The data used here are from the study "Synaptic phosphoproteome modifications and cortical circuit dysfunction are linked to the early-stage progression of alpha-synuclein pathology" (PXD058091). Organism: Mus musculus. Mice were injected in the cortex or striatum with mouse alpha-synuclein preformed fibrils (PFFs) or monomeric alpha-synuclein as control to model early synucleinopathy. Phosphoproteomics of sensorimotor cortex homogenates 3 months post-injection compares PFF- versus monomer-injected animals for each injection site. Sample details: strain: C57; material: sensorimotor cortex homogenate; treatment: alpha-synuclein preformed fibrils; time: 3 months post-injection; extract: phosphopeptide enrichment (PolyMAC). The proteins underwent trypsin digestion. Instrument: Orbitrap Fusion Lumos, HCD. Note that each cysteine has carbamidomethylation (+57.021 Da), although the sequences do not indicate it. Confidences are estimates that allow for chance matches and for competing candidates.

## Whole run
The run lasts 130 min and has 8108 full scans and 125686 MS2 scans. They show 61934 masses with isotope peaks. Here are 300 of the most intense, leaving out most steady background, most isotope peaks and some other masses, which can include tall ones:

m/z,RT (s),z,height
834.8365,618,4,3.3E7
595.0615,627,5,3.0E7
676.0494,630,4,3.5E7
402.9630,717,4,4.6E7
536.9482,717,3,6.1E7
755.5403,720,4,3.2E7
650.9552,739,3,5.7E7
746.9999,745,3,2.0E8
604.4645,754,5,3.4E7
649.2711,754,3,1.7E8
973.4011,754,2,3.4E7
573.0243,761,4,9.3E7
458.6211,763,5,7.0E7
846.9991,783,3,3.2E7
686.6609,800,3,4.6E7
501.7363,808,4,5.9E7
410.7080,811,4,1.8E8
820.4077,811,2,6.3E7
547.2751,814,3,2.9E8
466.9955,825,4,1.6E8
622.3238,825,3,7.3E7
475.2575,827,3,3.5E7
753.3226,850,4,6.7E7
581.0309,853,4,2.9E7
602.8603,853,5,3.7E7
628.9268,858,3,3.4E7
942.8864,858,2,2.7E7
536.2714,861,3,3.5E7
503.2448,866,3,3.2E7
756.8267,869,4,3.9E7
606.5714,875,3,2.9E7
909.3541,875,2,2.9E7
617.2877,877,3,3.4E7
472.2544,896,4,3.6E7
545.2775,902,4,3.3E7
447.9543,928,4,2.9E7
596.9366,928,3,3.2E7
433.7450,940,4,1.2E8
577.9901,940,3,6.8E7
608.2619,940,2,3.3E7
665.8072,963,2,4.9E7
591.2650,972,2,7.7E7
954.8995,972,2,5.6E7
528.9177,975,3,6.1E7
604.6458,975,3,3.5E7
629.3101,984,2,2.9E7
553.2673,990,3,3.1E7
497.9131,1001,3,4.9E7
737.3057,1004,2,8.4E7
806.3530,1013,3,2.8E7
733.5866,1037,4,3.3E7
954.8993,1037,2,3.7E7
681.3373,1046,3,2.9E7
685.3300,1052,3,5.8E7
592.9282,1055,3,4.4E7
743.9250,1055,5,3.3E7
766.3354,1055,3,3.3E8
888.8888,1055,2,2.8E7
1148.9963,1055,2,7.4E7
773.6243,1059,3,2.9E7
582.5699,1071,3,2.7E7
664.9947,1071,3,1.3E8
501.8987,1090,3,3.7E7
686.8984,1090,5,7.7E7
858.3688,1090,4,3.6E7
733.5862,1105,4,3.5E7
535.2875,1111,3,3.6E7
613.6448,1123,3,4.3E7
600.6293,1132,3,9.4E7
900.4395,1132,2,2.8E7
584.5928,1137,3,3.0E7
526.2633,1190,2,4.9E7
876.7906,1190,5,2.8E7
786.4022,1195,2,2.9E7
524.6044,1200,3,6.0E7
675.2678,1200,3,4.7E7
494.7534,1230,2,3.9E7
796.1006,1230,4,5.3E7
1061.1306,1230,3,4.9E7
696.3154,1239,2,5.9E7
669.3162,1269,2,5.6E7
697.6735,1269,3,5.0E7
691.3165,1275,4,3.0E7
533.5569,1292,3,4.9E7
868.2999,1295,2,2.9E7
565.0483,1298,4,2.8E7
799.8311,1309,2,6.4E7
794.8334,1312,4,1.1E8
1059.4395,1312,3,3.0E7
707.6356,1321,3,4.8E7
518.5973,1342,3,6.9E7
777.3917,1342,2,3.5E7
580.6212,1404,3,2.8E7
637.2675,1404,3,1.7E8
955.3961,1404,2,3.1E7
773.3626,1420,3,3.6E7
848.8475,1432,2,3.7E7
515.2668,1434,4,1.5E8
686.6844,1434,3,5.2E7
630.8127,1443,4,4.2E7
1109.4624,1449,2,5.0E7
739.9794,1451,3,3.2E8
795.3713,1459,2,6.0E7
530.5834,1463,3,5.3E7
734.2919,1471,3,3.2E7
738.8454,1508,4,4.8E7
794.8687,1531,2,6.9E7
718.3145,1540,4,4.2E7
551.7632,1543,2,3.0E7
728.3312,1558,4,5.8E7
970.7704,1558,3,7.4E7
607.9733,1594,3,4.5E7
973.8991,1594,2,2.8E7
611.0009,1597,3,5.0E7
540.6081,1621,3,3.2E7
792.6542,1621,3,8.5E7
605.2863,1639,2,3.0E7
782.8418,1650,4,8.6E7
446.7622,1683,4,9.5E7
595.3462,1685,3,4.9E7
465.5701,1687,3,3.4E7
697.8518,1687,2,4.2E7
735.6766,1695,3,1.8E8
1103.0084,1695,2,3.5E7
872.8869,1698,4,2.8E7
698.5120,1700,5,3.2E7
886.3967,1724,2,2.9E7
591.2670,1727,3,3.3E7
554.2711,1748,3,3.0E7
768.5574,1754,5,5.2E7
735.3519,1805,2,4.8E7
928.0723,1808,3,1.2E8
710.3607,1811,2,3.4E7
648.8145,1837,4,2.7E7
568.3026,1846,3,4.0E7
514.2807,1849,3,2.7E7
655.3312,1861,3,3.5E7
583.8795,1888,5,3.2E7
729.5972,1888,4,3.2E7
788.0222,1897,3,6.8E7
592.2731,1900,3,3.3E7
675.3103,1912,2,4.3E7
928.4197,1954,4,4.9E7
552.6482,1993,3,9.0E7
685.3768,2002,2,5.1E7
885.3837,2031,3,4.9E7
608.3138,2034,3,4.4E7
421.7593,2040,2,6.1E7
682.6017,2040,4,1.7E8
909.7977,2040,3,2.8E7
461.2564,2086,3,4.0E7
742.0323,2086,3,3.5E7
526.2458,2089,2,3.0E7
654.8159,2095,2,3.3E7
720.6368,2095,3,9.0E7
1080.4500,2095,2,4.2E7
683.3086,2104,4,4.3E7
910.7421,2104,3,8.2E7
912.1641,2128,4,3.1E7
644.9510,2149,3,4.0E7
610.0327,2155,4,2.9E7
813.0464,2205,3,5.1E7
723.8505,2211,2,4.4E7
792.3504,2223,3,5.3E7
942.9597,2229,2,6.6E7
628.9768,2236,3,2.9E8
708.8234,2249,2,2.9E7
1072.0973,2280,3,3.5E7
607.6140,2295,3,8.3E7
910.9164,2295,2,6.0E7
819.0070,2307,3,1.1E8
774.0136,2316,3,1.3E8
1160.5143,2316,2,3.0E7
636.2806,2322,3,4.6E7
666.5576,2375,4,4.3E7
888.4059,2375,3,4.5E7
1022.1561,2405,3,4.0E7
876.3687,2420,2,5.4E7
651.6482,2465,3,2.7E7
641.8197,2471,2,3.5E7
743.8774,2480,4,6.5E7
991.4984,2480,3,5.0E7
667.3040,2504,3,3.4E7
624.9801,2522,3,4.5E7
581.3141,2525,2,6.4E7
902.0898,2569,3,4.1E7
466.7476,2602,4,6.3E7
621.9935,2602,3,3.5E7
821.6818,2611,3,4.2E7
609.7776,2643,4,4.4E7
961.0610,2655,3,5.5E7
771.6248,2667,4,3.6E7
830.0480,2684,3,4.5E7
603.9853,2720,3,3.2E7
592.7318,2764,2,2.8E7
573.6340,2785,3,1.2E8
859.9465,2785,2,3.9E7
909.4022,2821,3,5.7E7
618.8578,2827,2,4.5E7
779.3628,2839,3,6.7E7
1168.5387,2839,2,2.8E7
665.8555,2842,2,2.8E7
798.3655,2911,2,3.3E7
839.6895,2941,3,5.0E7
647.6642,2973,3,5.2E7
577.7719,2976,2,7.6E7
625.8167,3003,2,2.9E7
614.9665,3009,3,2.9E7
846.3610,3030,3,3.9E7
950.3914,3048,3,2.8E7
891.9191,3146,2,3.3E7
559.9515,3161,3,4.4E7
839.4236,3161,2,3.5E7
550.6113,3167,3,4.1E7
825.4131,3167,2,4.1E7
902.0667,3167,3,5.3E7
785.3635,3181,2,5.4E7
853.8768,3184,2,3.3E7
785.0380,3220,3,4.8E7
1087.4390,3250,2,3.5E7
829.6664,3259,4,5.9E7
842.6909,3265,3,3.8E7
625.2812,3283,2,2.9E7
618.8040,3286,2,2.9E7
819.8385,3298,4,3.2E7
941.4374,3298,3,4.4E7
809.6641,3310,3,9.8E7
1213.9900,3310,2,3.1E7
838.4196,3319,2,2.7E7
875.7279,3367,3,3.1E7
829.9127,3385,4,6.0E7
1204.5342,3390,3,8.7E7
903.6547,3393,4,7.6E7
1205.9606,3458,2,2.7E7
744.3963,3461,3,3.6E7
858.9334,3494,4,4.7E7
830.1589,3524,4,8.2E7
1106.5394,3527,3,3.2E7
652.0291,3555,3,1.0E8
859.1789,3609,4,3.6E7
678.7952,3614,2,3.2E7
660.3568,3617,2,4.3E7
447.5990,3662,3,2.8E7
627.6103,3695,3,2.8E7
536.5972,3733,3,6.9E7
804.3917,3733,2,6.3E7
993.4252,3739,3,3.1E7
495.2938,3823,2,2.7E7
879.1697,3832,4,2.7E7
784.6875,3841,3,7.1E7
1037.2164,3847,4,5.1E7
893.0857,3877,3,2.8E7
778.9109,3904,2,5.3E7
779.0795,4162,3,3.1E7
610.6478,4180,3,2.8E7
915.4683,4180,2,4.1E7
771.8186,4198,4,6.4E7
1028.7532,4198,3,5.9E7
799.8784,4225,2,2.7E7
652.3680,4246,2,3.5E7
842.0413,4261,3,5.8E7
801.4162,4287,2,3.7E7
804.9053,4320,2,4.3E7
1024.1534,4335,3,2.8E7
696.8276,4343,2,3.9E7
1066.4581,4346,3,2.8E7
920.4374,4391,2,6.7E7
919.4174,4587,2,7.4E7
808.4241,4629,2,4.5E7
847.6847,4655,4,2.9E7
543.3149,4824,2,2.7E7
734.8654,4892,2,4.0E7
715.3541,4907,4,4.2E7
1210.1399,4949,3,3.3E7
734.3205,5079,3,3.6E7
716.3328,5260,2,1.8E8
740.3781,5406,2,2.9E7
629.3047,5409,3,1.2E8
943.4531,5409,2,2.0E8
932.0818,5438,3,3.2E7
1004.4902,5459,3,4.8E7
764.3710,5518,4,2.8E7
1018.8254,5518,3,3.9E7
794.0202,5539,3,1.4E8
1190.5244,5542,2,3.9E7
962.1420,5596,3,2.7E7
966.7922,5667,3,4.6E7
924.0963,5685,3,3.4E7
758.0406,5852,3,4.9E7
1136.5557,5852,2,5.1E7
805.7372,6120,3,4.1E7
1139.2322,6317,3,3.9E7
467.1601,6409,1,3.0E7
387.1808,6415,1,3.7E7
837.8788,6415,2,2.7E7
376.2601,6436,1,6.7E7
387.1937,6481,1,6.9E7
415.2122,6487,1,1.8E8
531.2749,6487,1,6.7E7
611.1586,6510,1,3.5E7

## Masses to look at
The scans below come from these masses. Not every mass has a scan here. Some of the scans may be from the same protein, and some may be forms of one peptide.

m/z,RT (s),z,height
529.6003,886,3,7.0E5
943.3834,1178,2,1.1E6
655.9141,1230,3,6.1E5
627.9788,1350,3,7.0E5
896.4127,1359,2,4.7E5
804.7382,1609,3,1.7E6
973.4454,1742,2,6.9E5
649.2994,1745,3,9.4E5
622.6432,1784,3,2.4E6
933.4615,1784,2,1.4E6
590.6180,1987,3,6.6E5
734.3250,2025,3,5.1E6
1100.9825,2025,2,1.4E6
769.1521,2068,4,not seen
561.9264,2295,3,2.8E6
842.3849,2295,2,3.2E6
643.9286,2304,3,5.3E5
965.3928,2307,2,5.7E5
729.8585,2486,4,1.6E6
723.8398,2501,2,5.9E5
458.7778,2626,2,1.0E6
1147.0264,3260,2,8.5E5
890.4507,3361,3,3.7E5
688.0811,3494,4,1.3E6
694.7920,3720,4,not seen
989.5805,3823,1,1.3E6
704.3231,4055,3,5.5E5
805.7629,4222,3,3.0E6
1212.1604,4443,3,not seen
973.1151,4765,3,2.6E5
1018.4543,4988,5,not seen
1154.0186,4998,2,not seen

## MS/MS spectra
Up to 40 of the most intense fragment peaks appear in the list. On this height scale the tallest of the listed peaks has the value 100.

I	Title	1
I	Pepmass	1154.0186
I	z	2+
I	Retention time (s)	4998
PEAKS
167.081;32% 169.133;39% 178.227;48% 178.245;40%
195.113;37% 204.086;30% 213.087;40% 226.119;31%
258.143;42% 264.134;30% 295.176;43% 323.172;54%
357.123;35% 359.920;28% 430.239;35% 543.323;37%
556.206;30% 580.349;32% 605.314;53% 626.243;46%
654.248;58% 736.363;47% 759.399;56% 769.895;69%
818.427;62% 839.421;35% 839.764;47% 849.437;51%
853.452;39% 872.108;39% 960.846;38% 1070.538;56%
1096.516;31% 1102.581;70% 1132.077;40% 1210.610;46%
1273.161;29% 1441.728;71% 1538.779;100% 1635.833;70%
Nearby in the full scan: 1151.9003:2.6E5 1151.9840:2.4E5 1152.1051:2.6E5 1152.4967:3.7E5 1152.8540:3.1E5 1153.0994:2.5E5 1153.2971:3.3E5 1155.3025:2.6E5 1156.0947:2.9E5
First choice: QMNMS[Phospho]PPPGNAGPVIMSLEEK
Conf.: highly likely, 90%
Annotation: 226.12 (internal-AGP) | 258.14 (y2-H2O) | 357.12 (b3-NH3) | 605.31 (y5) | 736.36 (y6) | 769.90 (y15²⁺) | 818.43 (y16²⁺) | 849.44 (y7) | 1102.58 (y10) | 1441.73 (y14) | 1538.78 (y15) | 1635.83 (y16)

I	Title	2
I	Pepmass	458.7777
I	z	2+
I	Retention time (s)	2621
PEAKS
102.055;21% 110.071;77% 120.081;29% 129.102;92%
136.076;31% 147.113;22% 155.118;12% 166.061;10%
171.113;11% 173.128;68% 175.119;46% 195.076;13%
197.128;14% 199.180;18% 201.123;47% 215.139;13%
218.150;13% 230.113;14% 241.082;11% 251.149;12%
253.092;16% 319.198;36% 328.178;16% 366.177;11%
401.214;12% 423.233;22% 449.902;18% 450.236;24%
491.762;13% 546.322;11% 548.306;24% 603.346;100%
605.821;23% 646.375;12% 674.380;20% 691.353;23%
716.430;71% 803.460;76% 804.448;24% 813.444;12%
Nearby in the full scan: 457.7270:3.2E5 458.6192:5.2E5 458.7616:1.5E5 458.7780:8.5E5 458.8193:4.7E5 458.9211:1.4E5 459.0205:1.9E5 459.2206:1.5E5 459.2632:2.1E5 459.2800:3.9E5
First choice: LSIGNITAK
Conf.: almost certain, 99%
Annotation: 129.10 (y1-H2O) | 147.11 (y1) | 173.13 (a2) | 201.12 (b2) | 218.15 (y2) | 319.20 (y3) | 546.32 (y5) | 603.35 (y6) | 716.43 (y7) | 803.46 (y8)

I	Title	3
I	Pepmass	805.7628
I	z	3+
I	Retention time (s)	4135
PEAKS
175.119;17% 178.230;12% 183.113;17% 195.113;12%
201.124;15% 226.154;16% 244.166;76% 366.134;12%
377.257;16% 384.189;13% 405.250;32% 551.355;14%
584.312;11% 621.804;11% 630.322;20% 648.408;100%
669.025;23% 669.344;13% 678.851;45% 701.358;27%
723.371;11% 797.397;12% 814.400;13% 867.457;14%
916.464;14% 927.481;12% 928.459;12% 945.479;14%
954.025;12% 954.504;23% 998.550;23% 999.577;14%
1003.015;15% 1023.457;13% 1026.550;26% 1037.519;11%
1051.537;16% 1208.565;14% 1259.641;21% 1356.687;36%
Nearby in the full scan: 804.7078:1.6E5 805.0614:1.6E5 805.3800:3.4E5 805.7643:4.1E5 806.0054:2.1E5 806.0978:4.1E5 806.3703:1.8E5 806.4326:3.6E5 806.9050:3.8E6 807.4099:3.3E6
First choice: VTIPPPSSSVAISNHVT[Phospho]PPPIPK
Conf.: more likely than not, 65%
Alternative assignments: VTIPPPSSSVAIS[Phospho]NHVTPPPIPK - less likely, 15%
Too few site-determining ions to place the modification firmly.
Annotation (best match): 183.11 (b2-H2O) | 201.12 (b2) | 226.15 (y2-H2O) | 244.17 (y2) | 405.25 (internal-IPPP) | 551.36 (y5) | 648.41 (y6) | 701.36 (y20³⁺) | 945.48 (y18-H2O²⁺) | 954.03 (y19-H3PO4²⁺) | 1003.02 (y19²⁺) | 1051.54 (y20²⁺)

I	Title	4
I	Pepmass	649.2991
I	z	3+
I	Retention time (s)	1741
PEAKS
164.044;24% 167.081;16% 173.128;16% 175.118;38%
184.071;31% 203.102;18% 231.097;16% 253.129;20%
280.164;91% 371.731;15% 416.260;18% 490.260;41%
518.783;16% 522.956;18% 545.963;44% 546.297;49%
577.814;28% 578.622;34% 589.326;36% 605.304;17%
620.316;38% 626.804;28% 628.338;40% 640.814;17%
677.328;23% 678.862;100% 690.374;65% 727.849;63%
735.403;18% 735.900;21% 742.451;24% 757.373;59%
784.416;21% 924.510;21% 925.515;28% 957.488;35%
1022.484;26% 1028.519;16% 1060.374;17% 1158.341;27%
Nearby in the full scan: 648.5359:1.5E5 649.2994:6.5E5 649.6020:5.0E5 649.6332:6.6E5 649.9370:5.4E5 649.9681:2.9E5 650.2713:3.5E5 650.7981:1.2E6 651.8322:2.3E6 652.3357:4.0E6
First choice: GGS[Phospho]PLTTTQGGS[Phospho]PTKLQR
Conf.: highly likely, 85%
Alternative assignments: GGS[Phospho]PLTTT[Phospho]QGGSPTKLQR - less likely, 15%
Too few site-determining ions to place the modification firmly.
Annotation (best match): 175.12 (y1) | 184.07 (b3-H3PO4) | 371.73 (y6²⁺) | 416.26 (y3) | 577.81 (y11-H3PO4²⁺) | 626.80 (y11²⁺) | 628.34 (y12-H3PO4²⁺) | 677.33 (y12²⁺) | 678.86 (y13-H3PO4²⁺) | 727.85 (y13²⁺) | 735.40 (y14-H3PO4²⁺) | 735.90 (y14-H3PO4²⁺ 13C) | 742.45 (y6) | 925.52 (y9-H3PO4)

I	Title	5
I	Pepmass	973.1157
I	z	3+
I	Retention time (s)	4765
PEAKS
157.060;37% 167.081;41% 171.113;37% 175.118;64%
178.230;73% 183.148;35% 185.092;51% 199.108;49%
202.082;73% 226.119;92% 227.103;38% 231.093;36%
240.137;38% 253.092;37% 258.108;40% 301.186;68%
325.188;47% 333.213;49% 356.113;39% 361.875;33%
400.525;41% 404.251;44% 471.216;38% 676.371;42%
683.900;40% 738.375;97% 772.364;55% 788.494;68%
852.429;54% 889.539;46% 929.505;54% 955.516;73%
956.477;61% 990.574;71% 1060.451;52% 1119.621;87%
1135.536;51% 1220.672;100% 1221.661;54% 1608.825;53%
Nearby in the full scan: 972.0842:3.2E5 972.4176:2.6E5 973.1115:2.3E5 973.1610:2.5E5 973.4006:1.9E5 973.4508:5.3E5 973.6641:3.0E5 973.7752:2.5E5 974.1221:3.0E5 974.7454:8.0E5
First choice: NSSLS[Phospho]PGLNTSNGDGSETETTSAILASVK
Conf.: more likely than not, 75%
Alternative assignments: NSS[Phospho]LSPGLNTSNGDGSETETTSAILASVK - less likely, 15%
Too few site-determining ions to place the modification firmly.
Annotation (best match): 202.08 (b2) | 333.21 (y3) | 404.25 (y4) | 471.22 (b5-H3PO4) | 738.38 (b8-H3PO4) | 788.49 (y8) | 852.43 (b9-H3PO4) | 889.54 (y9) | 990.57 (y10) | 1119.62 (y11) | 1220.67 (y12) | 1608.83 (y16)

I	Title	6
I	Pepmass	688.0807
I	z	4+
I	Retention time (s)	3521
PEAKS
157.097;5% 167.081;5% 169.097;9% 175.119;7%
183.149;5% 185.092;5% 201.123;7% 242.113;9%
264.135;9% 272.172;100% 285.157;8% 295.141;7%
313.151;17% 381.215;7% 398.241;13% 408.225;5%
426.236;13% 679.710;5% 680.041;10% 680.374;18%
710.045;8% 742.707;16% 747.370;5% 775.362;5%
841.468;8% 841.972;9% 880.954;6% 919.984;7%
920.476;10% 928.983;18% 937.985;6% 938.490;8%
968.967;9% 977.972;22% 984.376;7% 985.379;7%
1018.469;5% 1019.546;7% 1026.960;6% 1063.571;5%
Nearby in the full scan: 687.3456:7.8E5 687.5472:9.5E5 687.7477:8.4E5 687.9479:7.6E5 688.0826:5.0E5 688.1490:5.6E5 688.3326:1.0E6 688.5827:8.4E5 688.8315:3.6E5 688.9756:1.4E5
First choice: SGPALPPEGTLARS[Phospho]PSIDS[Phospho]IQKDPR
Conf.: less likely, 20%
Alternative assignments: SGPALPPEGTLARS[Phospho]PS[Phospho]IDSIQKDPR - less likely, 15%; SGPALPPEGT[Phospho]LARS[Phospho]PSIDSIQKDPR - less likely, 10%; SGPALPPEGTLARSPS[Phospho]IDS[Phospho]IQKDPR - less likely, 5%
Too few site-determining ions to place the modification firmly.
Annotation (best match): 175.12 (y1) | 242.11 (b3) | 272.17 (y2) | 285.16 (a4) | 295.14 (b4-H2O) | 313.15 (b4) | 398.24 (a5) | 408.23 (b5-H2O) | 426.24 (b5) | 775.36 (y20³⁺)

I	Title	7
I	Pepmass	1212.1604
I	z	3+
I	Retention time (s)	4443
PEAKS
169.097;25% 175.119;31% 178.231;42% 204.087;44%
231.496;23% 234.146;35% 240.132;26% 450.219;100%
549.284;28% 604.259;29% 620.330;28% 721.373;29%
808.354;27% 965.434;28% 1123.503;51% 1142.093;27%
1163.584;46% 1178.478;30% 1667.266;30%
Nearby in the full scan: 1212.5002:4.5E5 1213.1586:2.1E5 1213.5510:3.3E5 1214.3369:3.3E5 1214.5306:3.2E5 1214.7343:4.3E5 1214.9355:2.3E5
First choice: LS[Phospho]QTAS[Phospho]EDSDVFGEADAIQNNGTSAEDTAVTDSK with an M+1 precursor
Conf.: less likely, 10%
Alternative assignments: LSQTAS[Phospho]EDS[Phospho]DVFGEADAIQNNGTSAEDTAVTDSK with an M+1 precursor - less likely, 10%; LS[Phospho]QTASEDS[Phospho]DVFGEADAIQNNGTSAEDTAVTDSK with an M+1 precursor - less likely, 5%; LS[Phospho]QT[Phospho]ASEDSDVFGEADAIQNN[Deamidated]GTSAEDTAVTDSK - less likely, 5%
Annotation (best match): 234.15 (y2) | 450.22 (y4) | 549.28 (y5) | 604.26 (y12-NH3²⁺) | 620.33 (y6) | 721.37 (y7) | 965.43 (y9) | 1123.50 (y11)

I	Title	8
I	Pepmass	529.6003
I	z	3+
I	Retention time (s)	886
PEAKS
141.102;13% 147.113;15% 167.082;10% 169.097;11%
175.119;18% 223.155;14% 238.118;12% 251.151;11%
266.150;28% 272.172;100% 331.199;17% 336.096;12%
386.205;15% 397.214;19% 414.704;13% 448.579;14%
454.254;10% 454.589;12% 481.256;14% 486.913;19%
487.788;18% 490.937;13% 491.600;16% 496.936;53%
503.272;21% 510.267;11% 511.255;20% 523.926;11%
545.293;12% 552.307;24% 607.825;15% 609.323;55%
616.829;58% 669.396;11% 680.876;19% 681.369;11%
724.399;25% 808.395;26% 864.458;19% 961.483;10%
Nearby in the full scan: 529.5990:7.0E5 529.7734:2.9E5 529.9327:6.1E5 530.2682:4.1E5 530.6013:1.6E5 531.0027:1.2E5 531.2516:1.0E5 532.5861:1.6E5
First choice: GAKEEHGGLIRS[Phospho]PR
Conf.: highly likely, 90%
Annotation: 175.12 (y1) | 272.17 (y2) | 386.21 (b4) | 486.91 (y12³⁺) | 487.79 (y9-H3PO4²⁺) | 496.94 (precursor-H3PO4³⁺) | 523.93 (precursor-NH3³⁺) | 552.31 (y10-H3PO4²⁺) | 609.32 (b12-H3PO4²⁺) | 616.83 (y11-H3PO4²⁺) | 680.88 (y12-H3PO4²⁺)

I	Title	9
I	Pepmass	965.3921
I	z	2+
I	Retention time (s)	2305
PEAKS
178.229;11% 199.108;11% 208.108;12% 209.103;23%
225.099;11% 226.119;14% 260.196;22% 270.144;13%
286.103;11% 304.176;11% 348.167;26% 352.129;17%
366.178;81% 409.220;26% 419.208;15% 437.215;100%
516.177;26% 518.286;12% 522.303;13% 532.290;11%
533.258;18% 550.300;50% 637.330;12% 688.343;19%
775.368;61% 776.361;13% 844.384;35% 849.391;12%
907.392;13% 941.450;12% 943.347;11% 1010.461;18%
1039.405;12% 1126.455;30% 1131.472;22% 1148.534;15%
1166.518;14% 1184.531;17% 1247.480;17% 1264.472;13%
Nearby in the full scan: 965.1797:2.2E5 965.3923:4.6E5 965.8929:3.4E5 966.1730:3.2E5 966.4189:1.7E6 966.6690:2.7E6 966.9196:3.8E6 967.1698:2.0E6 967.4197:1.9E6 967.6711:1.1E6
First choice: LDHALSS[Phospho]PSS[Phospho]PCEEIK
Conf.: highly likely, 90%
Annotation: 209.10 (internal-HA) | 260.20 (y2) | 348.17 (b3-H2O) | 366.18 (b3) | 409.22 (a4) | 419.21 (b4-H2O) | 437.22 (b4) | 516.18 (internal-PCEE) | 518.29 (y4) | 522.30 (a5) | 532.29 (b5-H2O) | 550.30 (b5) | 637.33 (b6) | 775.37 (y6) | 844.38 (y7-H3PO4) | 1126.46 (y9)

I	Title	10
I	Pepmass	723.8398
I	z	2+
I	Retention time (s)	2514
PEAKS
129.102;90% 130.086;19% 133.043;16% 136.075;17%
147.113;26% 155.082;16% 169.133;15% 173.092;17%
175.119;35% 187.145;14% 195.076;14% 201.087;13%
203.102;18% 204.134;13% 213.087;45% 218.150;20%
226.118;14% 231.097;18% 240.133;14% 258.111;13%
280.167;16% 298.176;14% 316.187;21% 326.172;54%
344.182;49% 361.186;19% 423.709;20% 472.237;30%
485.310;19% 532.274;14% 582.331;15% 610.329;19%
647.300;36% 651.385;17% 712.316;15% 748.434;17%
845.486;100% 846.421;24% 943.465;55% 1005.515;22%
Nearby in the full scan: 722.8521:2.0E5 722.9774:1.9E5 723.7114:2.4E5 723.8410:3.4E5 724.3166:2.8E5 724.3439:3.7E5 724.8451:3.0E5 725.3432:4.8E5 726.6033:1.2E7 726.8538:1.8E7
First choice: [Acetyl]-STICPPPS[Phospho]PAVAK
Conf.: almost certain, 99%
Annotation: 129.10 (y1-H2O) | 130.09 (y1-NH3) | 133.04 (imm. C(cam)) | 147.11 (y1) | 203.10 (a2) | 213.09 (b2-H2O) | 218.15 (y2) | 231.10 (b2) | 316.19 (a3) | 326.17 (b3-H2O) | 344.18 (b3) | 423.71 (y8²⁺) | 472.24 (y9²⁺) | 485.31 (y5) | 610.33 (y12-H3PO4²⁺) | 651.39 (y7-H3PO4) | 748.43 (y8-H3PO4) | 845.49 (y9-H3PO4) | 846.42 (y8) | 943.47 (y9) | 1005.52 (y10-H3PO4)

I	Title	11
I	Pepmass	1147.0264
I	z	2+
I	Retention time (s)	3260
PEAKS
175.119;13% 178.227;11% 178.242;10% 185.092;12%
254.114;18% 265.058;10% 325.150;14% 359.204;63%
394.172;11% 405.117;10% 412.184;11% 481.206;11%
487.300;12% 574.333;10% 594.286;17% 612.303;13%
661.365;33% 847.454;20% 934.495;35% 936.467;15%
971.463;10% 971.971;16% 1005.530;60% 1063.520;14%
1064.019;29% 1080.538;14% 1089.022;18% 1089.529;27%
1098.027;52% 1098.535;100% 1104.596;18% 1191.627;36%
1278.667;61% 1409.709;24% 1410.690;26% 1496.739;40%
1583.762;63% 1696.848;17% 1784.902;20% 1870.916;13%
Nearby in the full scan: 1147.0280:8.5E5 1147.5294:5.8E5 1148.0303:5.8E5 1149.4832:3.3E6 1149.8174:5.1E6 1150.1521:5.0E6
First choice: S[Phospho]PSASSLSSMSSVASSVSSKPSR
Conf.: about even, 60%
Alternative assignments: SPS[Phospho]ASSLSSMSSVASSVSSKPSR - about even, 40%
Too few site-determining ions to place the modification firmly.
Annotation (best match): 175.12 (y1) | 185.09 (internal-PS) | 254.11 (b3-H3PO4) | 265.06 (b2) | 325.15 (b4-H3PO4) | 359.20 (y3) | 405.12 (b4-H2O) | 412.18 (b5-H3PO4) | 487.30 (y4) | 574.33 (y5) | 612.30 (b7-H3PO4) | 661.37 (y6) | 847.45 (y8) | 934.50 (y9) | 971.46 (y20²⁺) | 971.97 (y20²⁺ 13C) | 1005.53 (y10) | 1063.52 (y22²⁺) | 1064.02 (y22²⁺ 13C) | 1098.03 (precursor-H3PO4²⁺) | 1098.54 (precursor-H3PO4²⁺ 13C) | 1104.60 (y11) | 1191.63 (y12) | 1278.67 (y13) | 1409.71 (y14) | 1496.74 (y15) | 1583.76 (y16) | 1696.85 (y17) | 1870.92 (y19)

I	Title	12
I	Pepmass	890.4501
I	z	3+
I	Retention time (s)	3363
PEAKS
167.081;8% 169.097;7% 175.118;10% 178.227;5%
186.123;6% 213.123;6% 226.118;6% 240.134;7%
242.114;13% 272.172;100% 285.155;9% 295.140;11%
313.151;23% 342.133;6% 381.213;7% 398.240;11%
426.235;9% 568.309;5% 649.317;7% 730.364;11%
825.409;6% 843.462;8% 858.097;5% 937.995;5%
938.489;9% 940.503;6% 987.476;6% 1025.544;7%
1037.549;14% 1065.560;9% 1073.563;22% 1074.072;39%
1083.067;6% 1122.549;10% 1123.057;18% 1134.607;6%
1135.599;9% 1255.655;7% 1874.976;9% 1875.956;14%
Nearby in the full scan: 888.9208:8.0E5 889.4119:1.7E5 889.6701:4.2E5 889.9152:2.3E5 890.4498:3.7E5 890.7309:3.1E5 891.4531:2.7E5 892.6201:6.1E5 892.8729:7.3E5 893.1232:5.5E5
First choice: SGPALPPEGTLARS[Phospho]PSIDSIQKDPR
Conf.: highly likely, 85%
Alternative assignments: SGPALPPEGTLARSPS[Phospho]IDSIQKDPR - less likely, 5%
Too few site-determining ions to place the modification firmly.
Annotation (best match): 169.10 (internal-PA) | 175.12 (y1) | 226.12 (internal-GPA) | 242.11 (b3) | 272.17 (y2) | 285.16 (a4) | 295.14 (b4-H2O) | 313.15 (b4) | 398.24 (a5) | 426.24 (b5) | 825.41 (y14²⁺) | 843.46 (y7) | 940.50 (y8-H2O) | 1073.56 (b12-H2O) | 1122.55 (y20²⁺) | 1123.06 (y20²⁺ 13C) | 1255.66 (y11)

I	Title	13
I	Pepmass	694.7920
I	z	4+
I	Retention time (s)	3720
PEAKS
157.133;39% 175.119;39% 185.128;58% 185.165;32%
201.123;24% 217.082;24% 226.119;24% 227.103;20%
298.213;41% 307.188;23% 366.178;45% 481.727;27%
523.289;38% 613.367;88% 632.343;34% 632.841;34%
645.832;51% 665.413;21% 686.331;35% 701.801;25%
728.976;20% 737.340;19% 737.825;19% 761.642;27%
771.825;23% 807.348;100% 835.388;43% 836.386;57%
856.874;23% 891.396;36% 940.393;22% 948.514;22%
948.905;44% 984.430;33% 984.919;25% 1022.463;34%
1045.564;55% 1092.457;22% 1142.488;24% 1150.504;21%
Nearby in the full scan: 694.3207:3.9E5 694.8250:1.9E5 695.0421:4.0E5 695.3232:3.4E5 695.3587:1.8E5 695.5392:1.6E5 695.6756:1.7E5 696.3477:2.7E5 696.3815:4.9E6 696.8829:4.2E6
First choice: LALVTDADS[Phospho]VAS[Phospho]AMHGDSHDRYER
Conf.: more likely than not, 80%
Alternative assignments: LALVT[Phospho]DADSVAS[Phospho]AMHGDSHDRYER - less likely, 10%
Too few site-determining ions to place the modification firmly.
Annotation (best match): 157.13 (a2) | 175.12 (y1) | 185.13 (b2) | 298.21 (b3) | 481.73 (y7²⁺) | 701.80 (y11²⁺) | 771.83 (y13-H3PO4²⁺) | 807.35 (y14-H3PO4²⁺)

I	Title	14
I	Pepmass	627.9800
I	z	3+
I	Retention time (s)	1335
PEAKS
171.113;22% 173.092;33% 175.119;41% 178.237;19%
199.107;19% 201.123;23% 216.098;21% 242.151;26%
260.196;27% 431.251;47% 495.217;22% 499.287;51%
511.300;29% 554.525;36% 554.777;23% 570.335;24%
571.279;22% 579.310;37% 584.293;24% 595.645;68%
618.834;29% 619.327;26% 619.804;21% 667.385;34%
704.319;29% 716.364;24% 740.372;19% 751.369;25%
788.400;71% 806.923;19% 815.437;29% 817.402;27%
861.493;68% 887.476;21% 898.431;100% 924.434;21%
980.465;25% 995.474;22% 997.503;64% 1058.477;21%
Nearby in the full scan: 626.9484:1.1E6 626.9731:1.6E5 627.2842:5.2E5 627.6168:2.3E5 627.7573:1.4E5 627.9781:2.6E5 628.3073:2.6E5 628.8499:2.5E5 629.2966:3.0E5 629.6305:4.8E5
First choice: ATPTES[Phospho]PEKPPPPAVQR
Conf.: more likely than not, 65%
Alternative assignments: AT[Phospho]PTESPEKPPPPAVQR - less likely, 15%; ATPT[Phospho]ESPEKPPPPAVQR - less likely, 10%
Too few site-determining ions to place the modification firmly.
Annotation (best match): 173.09 (b2) | 175.12 (y1) | 242.15 (a3) | 431.25 (y8²⁺) | 570.34 (y5) | 667.39 (y6) | 861.49 (y8)

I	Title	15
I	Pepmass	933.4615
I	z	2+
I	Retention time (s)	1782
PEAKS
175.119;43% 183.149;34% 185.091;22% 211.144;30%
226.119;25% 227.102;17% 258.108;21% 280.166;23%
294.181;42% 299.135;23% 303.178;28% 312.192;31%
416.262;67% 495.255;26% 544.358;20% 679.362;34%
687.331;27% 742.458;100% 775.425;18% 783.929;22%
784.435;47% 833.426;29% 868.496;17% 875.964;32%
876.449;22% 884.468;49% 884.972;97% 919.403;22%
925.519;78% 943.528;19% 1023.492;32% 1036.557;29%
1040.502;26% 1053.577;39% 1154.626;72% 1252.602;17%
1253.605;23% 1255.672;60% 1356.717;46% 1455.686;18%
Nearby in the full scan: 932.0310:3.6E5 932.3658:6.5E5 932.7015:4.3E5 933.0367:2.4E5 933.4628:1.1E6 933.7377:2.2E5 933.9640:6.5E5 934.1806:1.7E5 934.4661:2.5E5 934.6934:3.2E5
Against scan 4, the neutral mass is about 79.97 Da lighter. Recurring here: that scan's y1, y3 and y6.
First choice: GGSPLTTTQGGS[Phospho]PTKLQR
Conf.: almost certain, 99%
Annotation: 175.12 (y1) | 183.15 (internal-PL-CO) | 185.09 (internal-SP) | 211.14 (internal-PL) | 294.18 (internal-PLT-H2O) | 299.14 (b4) | 303.18 (y2) | 312.19 (internal-PLT) | 416.26 (y3) | 495.26 (b6-H2O) | 544.36 (y4) | 742.46 (y6) | 783.93 (y15-H3PO4²⁺) | 868.50 (y8-H3PO4) | 876.45 (y16²⁺) | 884.47 (precursor-H3PO4²⁺) | 884.97 (precursor-H3PO4²⁺ 13C) | 925.52 (y9-H3PO4) | 1023.49 (y9) | 1053.58 (y10-H3PO4) | 1154.63 (y11-H3PO4) | 1252.60 (y11) | 1253.61 (y11 13C) | 1255.67 (y12-H3PO4) | 1356.72 (y13-H3PO4)

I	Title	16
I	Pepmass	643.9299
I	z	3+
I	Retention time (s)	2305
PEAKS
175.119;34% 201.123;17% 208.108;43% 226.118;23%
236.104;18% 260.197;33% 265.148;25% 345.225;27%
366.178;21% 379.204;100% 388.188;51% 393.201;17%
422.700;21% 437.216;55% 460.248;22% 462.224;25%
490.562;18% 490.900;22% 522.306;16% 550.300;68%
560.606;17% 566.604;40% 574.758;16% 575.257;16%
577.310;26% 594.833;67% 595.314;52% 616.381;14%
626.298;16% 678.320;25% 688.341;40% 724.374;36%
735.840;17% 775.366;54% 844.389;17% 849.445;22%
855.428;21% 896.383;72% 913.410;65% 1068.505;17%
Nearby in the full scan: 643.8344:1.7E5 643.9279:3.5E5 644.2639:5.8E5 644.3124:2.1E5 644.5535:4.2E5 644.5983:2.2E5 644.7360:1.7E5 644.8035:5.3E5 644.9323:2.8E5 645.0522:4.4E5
First choice: LDHALSS[Phospho]PSS[Phospho]PCEEIK
Conf.: about even, 40%
Alternative assignments: LDHALSSPS[Phospho]S[Phospho]PCEEIK - less likely, 35%; LDHALS[Phospho]SPSS[Phospho]PCEEIK - less likely, 10%
Too few site-determining ions to place the modification firmly.
Annotation (best match): 201.12 (a2) | 260.20 (y2) | 366.18 (b3) | 388.19 (y6²⁺) | 422.70 (y7-H3PO4²⁺) | 437.22 (b4) | 522.31 (a5) | 550.30 (b5) | 678.32 (y5) | 775.37 (y6) | 844.39 (y7-H3PO4)

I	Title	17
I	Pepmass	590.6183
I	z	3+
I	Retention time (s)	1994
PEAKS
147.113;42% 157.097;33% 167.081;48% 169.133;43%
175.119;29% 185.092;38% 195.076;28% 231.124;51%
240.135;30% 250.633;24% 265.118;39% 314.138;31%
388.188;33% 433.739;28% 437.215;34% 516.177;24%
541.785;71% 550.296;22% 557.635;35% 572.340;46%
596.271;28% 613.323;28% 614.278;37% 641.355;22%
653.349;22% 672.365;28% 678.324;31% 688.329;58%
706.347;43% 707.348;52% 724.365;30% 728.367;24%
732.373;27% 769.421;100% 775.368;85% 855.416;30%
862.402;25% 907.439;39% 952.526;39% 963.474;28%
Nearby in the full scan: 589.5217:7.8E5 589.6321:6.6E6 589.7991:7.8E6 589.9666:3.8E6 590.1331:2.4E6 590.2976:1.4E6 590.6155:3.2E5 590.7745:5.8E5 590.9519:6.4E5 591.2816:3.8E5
Relative to scan 9, the neutral mass is about 159.94 Da lighter. The peaks in common include that scan's b4, b5 and y6.
First choice: LDHALSSPSSPCEEIK
Conf.: highly likely, 90%
Annotation: 147.11 (y1) | 388.19 (y6²⁺) | 437.22 (b4) | 516.18 (internal-PCEE) | 550.30 (b5) | 706.35 (b7-H2O) | 724.37 (b7) | 775.37 (y6) | 862.40 (y7)

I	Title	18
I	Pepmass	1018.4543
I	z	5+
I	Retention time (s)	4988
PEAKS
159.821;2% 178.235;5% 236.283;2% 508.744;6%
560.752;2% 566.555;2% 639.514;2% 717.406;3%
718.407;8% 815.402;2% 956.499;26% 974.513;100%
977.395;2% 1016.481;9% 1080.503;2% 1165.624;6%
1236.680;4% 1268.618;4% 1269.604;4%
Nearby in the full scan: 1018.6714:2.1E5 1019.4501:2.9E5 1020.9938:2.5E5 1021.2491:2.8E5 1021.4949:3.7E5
First choice: no peptide assigned

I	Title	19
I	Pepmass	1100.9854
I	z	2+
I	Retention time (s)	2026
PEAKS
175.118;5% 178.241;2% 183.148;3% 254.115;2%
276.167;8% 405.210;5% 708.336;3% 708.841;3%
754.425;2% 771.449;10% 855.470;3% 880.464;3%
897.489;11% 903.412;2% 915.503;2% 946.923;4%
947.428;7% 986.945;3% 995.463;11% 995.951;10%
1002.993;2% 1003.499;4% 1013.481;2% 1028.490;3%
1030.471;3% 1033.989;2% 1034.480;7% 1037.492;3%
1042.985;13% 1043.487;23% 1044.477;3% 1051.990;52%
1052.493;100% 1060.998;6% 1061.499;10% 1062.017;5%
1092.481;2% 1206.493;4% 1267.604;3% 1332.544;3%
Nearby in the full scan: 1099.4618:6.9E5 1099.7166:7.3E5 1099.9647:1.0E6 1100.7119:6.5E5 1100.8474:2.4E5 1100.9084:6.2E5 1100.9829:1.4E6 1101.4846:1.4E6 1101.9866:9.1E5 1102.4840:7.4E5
First choice: LPSSSSEMGSQDGS[Phospho]PLRETR
Conf.: highly likely, 90%
Annotation: 175.12 (y1) | 183.15 (a2) | 276.17 (y2) | 405.21 (y3) | 708.34 (y13-H3PO4²⁺) | 708.84 (y13-H3PO4²⁺ 13C) | 754.43 (y6-NH3) | 771.45 (y6) | 897.49 (y8-H3PO4) | 903.41 (y17-H3PO4²⁺) | 946.92 (y18-H3PO4²⁺) | 947.43 (y18-H3PO4²⁺ 13C) | 995.46 (y8) | 1051.99 (precursor-H3PO4²⁺) | 1052.49 (precursor-H3PO4²⁺ 13C) | 1092.48 (precursor-NH3²⁺) | 1206.49 (b12) | 1332.54 (b14-H3PO4)

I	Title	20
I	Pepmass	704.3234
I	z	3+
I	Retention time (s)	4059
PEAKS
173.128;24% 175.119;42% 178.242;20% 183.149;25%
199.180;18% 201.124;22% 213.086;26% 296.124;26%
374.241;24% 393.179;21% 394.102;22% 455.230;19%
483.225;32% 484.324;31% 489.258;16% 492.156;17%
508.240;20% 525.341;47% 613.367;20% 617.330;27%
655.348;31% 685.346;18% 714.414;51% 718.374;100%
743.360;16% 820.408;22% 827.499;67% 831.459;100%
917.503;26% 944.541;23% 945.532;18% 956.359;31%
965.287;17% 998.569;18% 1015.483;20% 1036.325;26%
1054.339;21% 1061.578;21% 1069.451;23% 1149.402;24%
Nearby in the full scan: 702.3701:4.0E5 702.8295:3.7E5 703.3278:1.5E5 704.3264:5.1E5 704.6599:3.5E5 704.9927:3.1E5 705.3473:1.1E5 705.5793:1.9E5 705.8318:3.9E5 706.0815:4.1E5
First choice: S[Phospho]PSQGDEDSALILTQDNLK
Conf.: more likely than not, 80%
Alternative assignments: SPS[Phospho]QGDEDSALILTQDNLK - less likely, 5%
Too few site-determining ions to place the modification firmly.
Annotation (best match): 374.24 (y3) | 617.33 (y5) | 718.37 (y6) | 831.46 (y7) | 944.54 (y8) | 956.36 (b10-H3PO4) | 965.29 (b9-H2O) | 1036.33 (b10-H2O) | 1054.34 (b10) | 1069.45 (b11-H3PO4) | 1149.40 (b11-H2O)

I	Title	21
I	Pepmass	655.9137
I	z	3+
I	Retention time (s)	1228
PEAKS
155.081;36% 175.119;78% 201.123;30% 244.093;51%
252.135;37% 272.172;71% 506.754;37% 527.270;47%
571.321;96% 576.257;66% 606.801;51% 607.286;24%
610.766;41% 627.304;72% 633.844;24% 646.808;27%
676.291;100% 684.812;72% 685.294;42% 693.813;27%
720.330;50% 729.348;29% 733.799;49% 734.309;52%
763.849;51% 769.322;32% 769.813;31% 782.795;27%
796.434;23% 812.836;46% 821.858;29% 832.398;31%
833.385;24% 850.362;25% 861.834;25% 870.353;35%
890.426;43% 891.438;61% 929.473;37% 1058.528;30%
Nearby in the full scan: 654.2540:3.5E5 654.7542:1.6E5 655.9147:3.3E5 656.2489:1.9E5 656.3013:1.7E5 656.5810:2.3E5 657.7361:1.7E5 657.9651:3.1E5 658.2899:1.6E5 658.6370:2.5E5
First choice: AGDSADMS[Phospho]PCRS[Phospho]PTTPR
Conf.: highly likely, 95%
Annotation: 175.12 (y1) | 244.09 (b3) | 272.17 (y2) | 527.27 (y9-H3PO4²⁺) | 571.32 (y5) | 576.26 (y9²⁺) | 610.77 (y10-H3PO4²⁺) | 676.29 (y11-H3PO4²⁺) | 733.80 (y12-H3PO4²⁺) | 769.32 (y13-H3PO4²⁺) | 782.80 (y12²⁺) | 796.43 (y7-H3PO4) | 812.84 (y14-H3PO4²⁺) | 861.83 (y14²⁺) | 870.35 (y15-H3PO4²⁺)

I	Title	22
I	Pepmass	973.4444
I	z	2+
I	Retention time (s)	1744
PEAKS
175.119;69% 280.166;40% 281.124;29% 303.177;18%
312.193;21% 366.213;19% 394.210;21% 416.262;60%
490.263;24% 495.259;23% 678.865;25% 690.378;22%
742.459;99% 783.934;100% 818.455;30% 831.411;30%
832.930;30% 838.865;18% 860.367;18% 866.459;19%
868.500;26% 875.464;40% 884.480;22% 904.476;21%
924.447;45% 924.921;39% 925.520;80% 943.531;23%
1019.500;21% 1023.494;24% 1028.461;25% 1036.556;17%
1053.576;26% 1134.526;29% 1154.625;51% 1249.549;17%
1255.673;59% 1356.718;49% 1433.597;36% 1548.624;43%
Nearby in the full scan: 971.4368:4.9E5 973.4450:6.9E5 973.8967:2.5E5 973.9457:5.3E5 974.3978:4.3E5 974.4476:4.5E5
The same neutral mass as scan 4, in a different charge state and at about the same time. The peaks in common include that scan's y1, y3 and y6.
First choice: GGS[Phospho]PLTTTQGGS[Phospho]PTKLQR
Conf.: almost certain, 99%
Annotation: 175.12 (y1) | 281.12 (b4-H3PO4) | 303.18 (y2) | 312.19 (internal-PLT) | 394.21 (b5-H3PO4) | 416.26 (y3) | 495.26 (b6-H3PO4) | 678.87 (y13-H3PO4²⁺) | 742.46 (y6) | 783.93 (y15-H3PO4²⁺) | 832.93 (y15²⁺) | 868.50 (y8-H3PO4) | 924.45 (precursor-H3PO4²⁺) | 925.52 (y9-H3PO4) | 1023.49 (y9) | 1053.58 (y10-H3PO4) | 1134.53 (y10-NH3) | 1154.63 (y11-H3PO4) | 1255.67 (y12-H3PO4) | 1356.72 (y13-H3PO4)

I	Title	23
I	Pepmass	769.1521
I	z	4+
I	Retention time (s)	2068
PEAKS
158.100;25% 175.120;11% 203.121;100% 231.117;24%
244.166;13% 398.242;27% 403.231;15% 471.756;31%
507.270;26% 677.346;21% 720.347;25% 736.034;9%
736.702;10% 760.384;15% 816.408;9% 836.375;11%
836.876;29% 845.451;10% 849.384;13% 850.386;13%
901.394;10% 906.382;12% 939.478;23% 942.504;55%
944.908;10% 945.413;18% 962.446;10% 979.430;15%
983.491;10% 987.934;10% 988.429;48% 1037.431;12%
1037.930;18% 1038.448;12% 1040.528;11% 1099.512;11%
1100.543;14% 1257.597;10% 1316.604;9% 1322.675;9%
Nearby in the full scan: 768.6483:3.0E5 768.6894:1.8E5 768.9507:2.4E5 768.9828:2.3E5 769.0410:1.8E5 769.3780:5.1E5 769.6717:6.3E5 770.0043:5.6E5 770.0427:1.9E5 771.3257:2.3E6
First choice: no peptide assigned

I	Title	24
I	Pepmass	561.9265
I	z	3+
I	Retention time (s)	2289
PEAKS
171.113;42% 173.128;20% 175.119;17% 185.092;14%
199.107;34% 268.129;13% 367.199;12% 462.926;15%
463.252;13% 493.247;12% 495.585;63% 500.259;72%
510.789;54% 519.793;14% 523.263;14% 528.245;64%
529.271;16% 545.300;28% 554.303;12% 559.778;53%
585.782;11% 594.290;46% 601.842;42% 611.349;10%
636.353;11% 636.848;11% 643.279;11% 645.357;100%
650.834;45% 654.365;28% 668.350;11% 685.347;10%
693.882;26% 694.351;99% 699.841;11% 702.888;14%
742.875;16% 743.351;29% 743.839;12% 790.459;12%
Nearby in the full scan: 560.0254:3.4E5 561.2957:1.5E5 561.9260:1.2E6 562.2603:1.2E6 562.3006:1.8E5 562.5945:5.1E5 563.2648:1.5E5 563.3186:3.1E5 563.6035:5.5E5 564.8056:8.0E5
First choice: TPSIS[Phospho]PVRVS[Phospho]PNNR
Conf.: almost certain, 99%
Annotation: 171.11 (a2) | 175.12 (y1) | 185.09 (internal-PS) | 199.11 (b2) | 268.13 (b3-H2O) | 500.26 (y4) | 510.79 (y9-H3PO4²⁺) | 528.25 (y13³⁺) | 529.27 (precursor-H3PO4³⁺) | 559.78 (y9²⁺) | 594.29 (y10-H3PO4²⁺) | 643.28 (y10²⁺) | 650.83 (y11-H3PO4²⁺) | 668.35 (y6-H3PO4) | 694.35 (y12-H3PO4²⁺) | 742.88 (y13-H3PO4²⁺)

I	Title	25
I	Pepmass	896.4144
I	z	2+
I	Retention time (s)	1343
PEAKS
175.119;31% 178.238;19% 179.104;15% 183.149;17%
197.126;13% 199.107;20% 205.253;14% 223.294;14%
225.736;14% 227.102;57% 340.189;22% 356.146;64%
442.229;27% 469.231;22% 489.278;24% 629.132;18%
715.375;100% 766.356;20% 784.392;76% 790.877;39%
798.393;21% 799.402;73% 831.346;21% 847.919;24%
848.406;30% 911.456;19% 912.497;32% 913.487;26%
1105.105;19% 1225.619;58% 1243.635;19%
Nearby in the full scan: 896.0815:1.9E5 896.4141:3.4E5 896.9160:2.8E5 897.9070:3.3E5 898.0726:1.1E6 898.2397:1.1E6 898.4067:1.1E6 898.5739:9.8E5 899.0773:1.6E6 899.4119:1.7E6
First choice: IPEEPTDKS[Phospho]PETVNR
Conf.: almost certain, 99%
Annotation: 175.12 (y1) | 183.15 (a2) | 199.11 (internal-PT) | 227.10 (internal-PE) | 340.19 (b3) | 356.15 (internal-PEE) | 442.23 (internal-PTDK) | 469.23 (b4) | 489.28 (y4) | 715.38 (y6) | 784.39 (y7-H3PO4) | 790.88 (y14-H3PO4²⁺) | 912.50 (y8-H3PO4) | 1225.62 (y11-H3PO4)

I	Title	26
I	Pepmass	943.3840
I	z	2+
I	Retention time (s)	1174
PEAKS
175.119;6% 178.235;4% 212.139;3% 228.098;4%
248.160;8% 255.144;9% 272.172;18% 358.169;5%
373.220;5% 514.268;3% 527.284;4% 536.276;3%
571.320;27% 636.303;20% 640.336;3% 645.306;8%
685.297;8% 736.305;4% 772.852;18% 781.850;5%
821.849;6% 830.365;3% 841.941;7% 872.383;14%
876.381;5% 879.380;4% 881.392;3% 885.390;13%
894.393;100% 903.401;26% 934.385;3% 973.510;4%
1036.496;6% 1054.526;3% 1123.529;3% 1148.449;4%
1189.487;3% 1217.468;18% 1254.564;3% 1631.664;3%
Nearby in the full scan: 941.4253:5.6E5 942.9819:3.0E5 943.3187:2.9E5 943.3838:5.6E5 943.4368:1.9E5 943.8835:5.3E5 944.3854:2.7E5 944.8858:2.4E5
Against scan 21, the neutral mass is about 79.97 Da lighter. The peaks in common include scan 21's y1, y2 and y5. Shifted by that mass, divided by the ion's charge: that scan's y14²⁺ to 821.85.
First choice: AGDSADMSPCRS[Phospho]PTTPR
Conf.: more likely than not, 80%
Alternative assignments: AGDSADMS[Phospho]PCRSPTTPR - less likely, 20%
Too few site-determining ions to place the modification firmly.
Annotation (best match): 175.12 (y1) | 255.14 (y2-NH3) | 272.17 (y2) | 373.22 (y3) | 571.32 (y5) | 636.30 (y11-H3PO4²⁺) | 640.34 (y6-H3PO4) | 685.30 (y11²⁺) | 772.85 (y14-H3PO4²⁺) | 821.85 (y14²⁺) | 830.37 (y15-H3PO4²⁺) | 894.39 (precursor-H3PO4²⁺) | 934.39 (precursor-H2O²⁺) | 1148.45 (b11) | 1217.47 (b12-H3PO4)

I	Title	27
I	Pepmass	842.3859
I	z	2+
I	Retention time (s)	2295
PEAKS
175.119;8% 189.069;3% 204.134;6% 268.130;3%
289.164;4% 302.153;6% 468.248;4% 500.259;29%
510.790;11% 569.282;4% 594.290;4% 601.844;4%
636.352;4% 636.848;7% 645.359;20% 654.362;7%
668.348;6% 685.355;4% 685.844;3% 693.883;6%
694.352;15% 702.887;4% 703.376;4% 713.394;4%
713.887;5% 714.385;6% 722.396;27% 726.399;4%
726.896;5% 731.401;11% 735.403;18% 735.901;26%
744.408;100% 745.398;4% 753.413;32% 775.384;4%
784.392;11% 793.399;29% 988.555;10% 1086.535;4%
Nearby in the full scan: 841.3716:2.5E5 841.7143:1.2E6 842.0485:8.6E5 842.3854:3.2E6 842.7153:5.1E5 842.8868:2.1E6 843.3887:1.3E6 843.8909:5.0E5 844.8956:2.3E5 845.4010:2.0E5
First choice: TPSIS[Phospho]PVRVS[Phospho]PNNR
Conf.: about even, 60%
Alternative assignments: T[Phospho]PSISPVRVS[Phospho]PNNR - less likely, 35%
Too few site-determining ions to place the modification firmly.
Annotation (best match): 175.12 (y1) | 268.13 (b3-H2O) | 289.16 (y2) | 468.25 (b5-H3PO4) | 500.26 (y4) | 510.79 (y9-H3PO4²⁺) | 569.28 (y5-H3PO4) | 594.29 (y10-H3PO4²⁺) | 668.35 (y6-H3PO4) | 694.35 (y12-H3PO4²⁺) | 793.40 (precursor-H3PO4²⁺) | 1086.54 (b10-H3PO4)

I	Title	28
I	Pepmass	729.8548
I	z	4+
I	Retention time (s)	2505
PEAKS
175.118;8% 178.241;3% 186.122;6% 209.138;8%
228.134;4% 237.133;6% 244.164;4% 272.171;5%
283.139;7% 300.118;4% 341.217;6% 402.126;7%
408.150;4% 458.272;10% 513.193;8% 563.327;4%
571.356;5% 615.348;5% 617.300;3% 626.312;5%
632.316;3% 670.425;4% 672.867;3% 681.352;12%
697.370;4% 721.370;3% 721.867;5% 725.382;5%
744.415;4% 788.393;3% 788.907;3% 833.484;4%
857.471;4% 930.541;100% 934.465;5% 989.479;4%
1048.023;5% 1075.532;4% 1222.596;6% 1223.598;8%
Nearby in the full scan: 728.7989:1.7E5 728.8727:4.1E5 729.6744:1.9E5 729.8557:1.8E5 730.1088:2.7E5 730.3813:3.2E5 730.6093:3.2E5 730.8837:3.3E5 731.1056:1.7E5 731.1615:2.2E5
First choice: VPSDVQVVQY[Phospho]QELKPDHSHSPYKR
Conf.: less likely, 25%
Alternative assignments: VPSDVQVVQYQELKPDHSHS[Phospho]PYKR - less likely, 25%; VPSDVQVVQYQELKPDHS[Phospho]HSPYKR - less likely, 5%
Too few site-determining ions to place the modification firmly.
Annotation (best match): 175.12 (y1) | 563.33 (y4) | 626.31 (b6) | 725.38 (b7) | 788.39 (y13-H2O²⁺) | 788.91 (y13-NH3²⁺) | 1223.60 (y10)
Further peaks fit a co-eluting peptide: DDNGKPYVLPSVR (2+, m/z 730.38): 402.13 (b4) | 458.27 (y4) | 571.36 (y5) | 670.43 (y6) | 833.48 (y7) | 930.54 (y8)

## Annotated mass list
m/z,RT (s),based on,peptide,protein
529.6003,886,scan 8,GAKEEHGGLIRS[Phospho]PR,U2af2
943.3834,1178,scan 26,AGDSADMSPCRS[Phospho]PTTPR (site uncertain),Rasgrf2
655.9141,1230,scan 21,AGDSADMS[Phospho]PCRS[Phospho]PTTPR,Rasgrf2
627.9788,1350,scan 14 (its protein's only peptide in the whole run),ATPTES[Phospho]PEKPPPPAVQR (site uncertain),Uncharacterized protein C1orf198 homolog (Q8C3W1) (rests on one peptide)
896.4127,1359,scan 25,IPEEPTDKS[Phospho]PETVNR,Mlip
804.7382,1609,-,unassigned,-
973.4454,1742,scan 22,GGS[Phospho]PLTTTQGGS[Phospho]PTKLQR,Ctnnd2
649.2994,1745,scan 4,GGS[Phospho]PLTTTQGGS[Phospho]PTKLQR (site uncertain),Ctnnd2
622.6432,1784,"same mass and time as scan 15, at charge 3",GGSPLTTTQGGS[Phospho]PTKLQR,Ctnnd2
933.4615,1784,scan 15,GGSPLTTTQGGS[Phospho]PTKLQR,Ctnnd2
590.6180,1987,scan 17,LDHALSSPSSPCEEIK,Phyhipl
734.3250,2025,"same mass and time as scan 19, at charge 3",LPSSSSEMGSQDGS[Phospho]PLRETR,Ggt7
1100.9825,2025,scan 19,LPSSSSEMGSQDGS[Phospho]PLRETR,Ggt7
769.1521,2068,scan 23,unassigned,-
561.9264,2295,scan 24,TPSIS[Phospho]PVRVS[Phospho]PNNR,Ctnnd2
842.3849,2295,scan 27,TPSIS[Phospho]PVRVS[Phospho]PNNR (site uncertain),Ctnnd2
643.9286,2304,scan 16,LDHALSS[Phospho]PSS[Phospho]PCEEIK (site uncertain),Phyhipl
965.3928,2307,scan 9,LDHALSS[Phospho]PSS[Phospho]PCEEIK,Phyhipl
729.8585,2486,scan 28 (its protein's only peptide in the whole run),VPSDVQVVQY[Phospho]QELKPDHSHSPYKR (only a guess),"Mctp1, if the peptide is right (rests on one peptide)"
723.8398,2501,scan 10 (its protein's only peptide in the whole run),[Acetyl]-STICPPPS[Phospho]PAVAK,C9orf72 (rests on one peptide)
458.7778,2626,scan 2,LSIGNITAK,Necap1
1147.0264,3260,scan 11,S[Phospho]PSASSLSSMSSVASSVSSKPSR (site uncertain),Clip1
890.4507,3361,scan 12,SGPALPPEGTLARS[Phospho]PSIDSIQKDPR (site uncertain),Ctnnd2
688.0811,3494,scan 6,SGPALPPEGTLARS[Phospho]PSIDS[Phospho]IQKDPR (only a guess),"Ctnnd2, if the peptide is right"
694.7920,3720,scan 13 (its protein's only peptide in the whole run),LALVTDADS[Phospho]VAS[Phospho]AMHGDSHDRYER (site uncertain),Tmem63b (rests on one peptide)
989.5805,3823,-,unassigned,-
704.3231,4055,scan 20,S[Phospho]PSQGDEDSALILTQDNLK (site uncertain),Mtmr7
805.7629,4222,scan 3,VTIPPPSSSVAISNHVT[Phospho]PPPIPK (uncertain),"Necap1, if the peptide is right"
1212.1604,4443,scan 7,LS[Phospho]QTAS[Phospho]EDSDVFGEADAIQNNGTSAEDTAVTDSK with an M+1 precursor (only a guess),"Mbp, if the peptide is right"
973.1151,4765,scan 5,NSSLS[Phospho]PGLNTSNGDGSETETTSAILASVK (site uncertain),Ctnnd2
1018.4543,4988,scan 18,unassigned,-
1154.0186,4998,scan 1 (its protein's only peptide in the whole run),QMNMS[Phospho]PPPGNAGPVIMSLEEK,Pabpn1 (rests on one peptide)

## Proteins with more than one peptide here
- Scans 4, 5, 12, 15, 22, 24 and 27: 4 peptides of Catenin delta-2 (Ctnnd2, O35927). These scans cover residues 28-56, 262-279, 516-540 and 1078-1091 of its 1247 residues. Scan 6 may belong here too.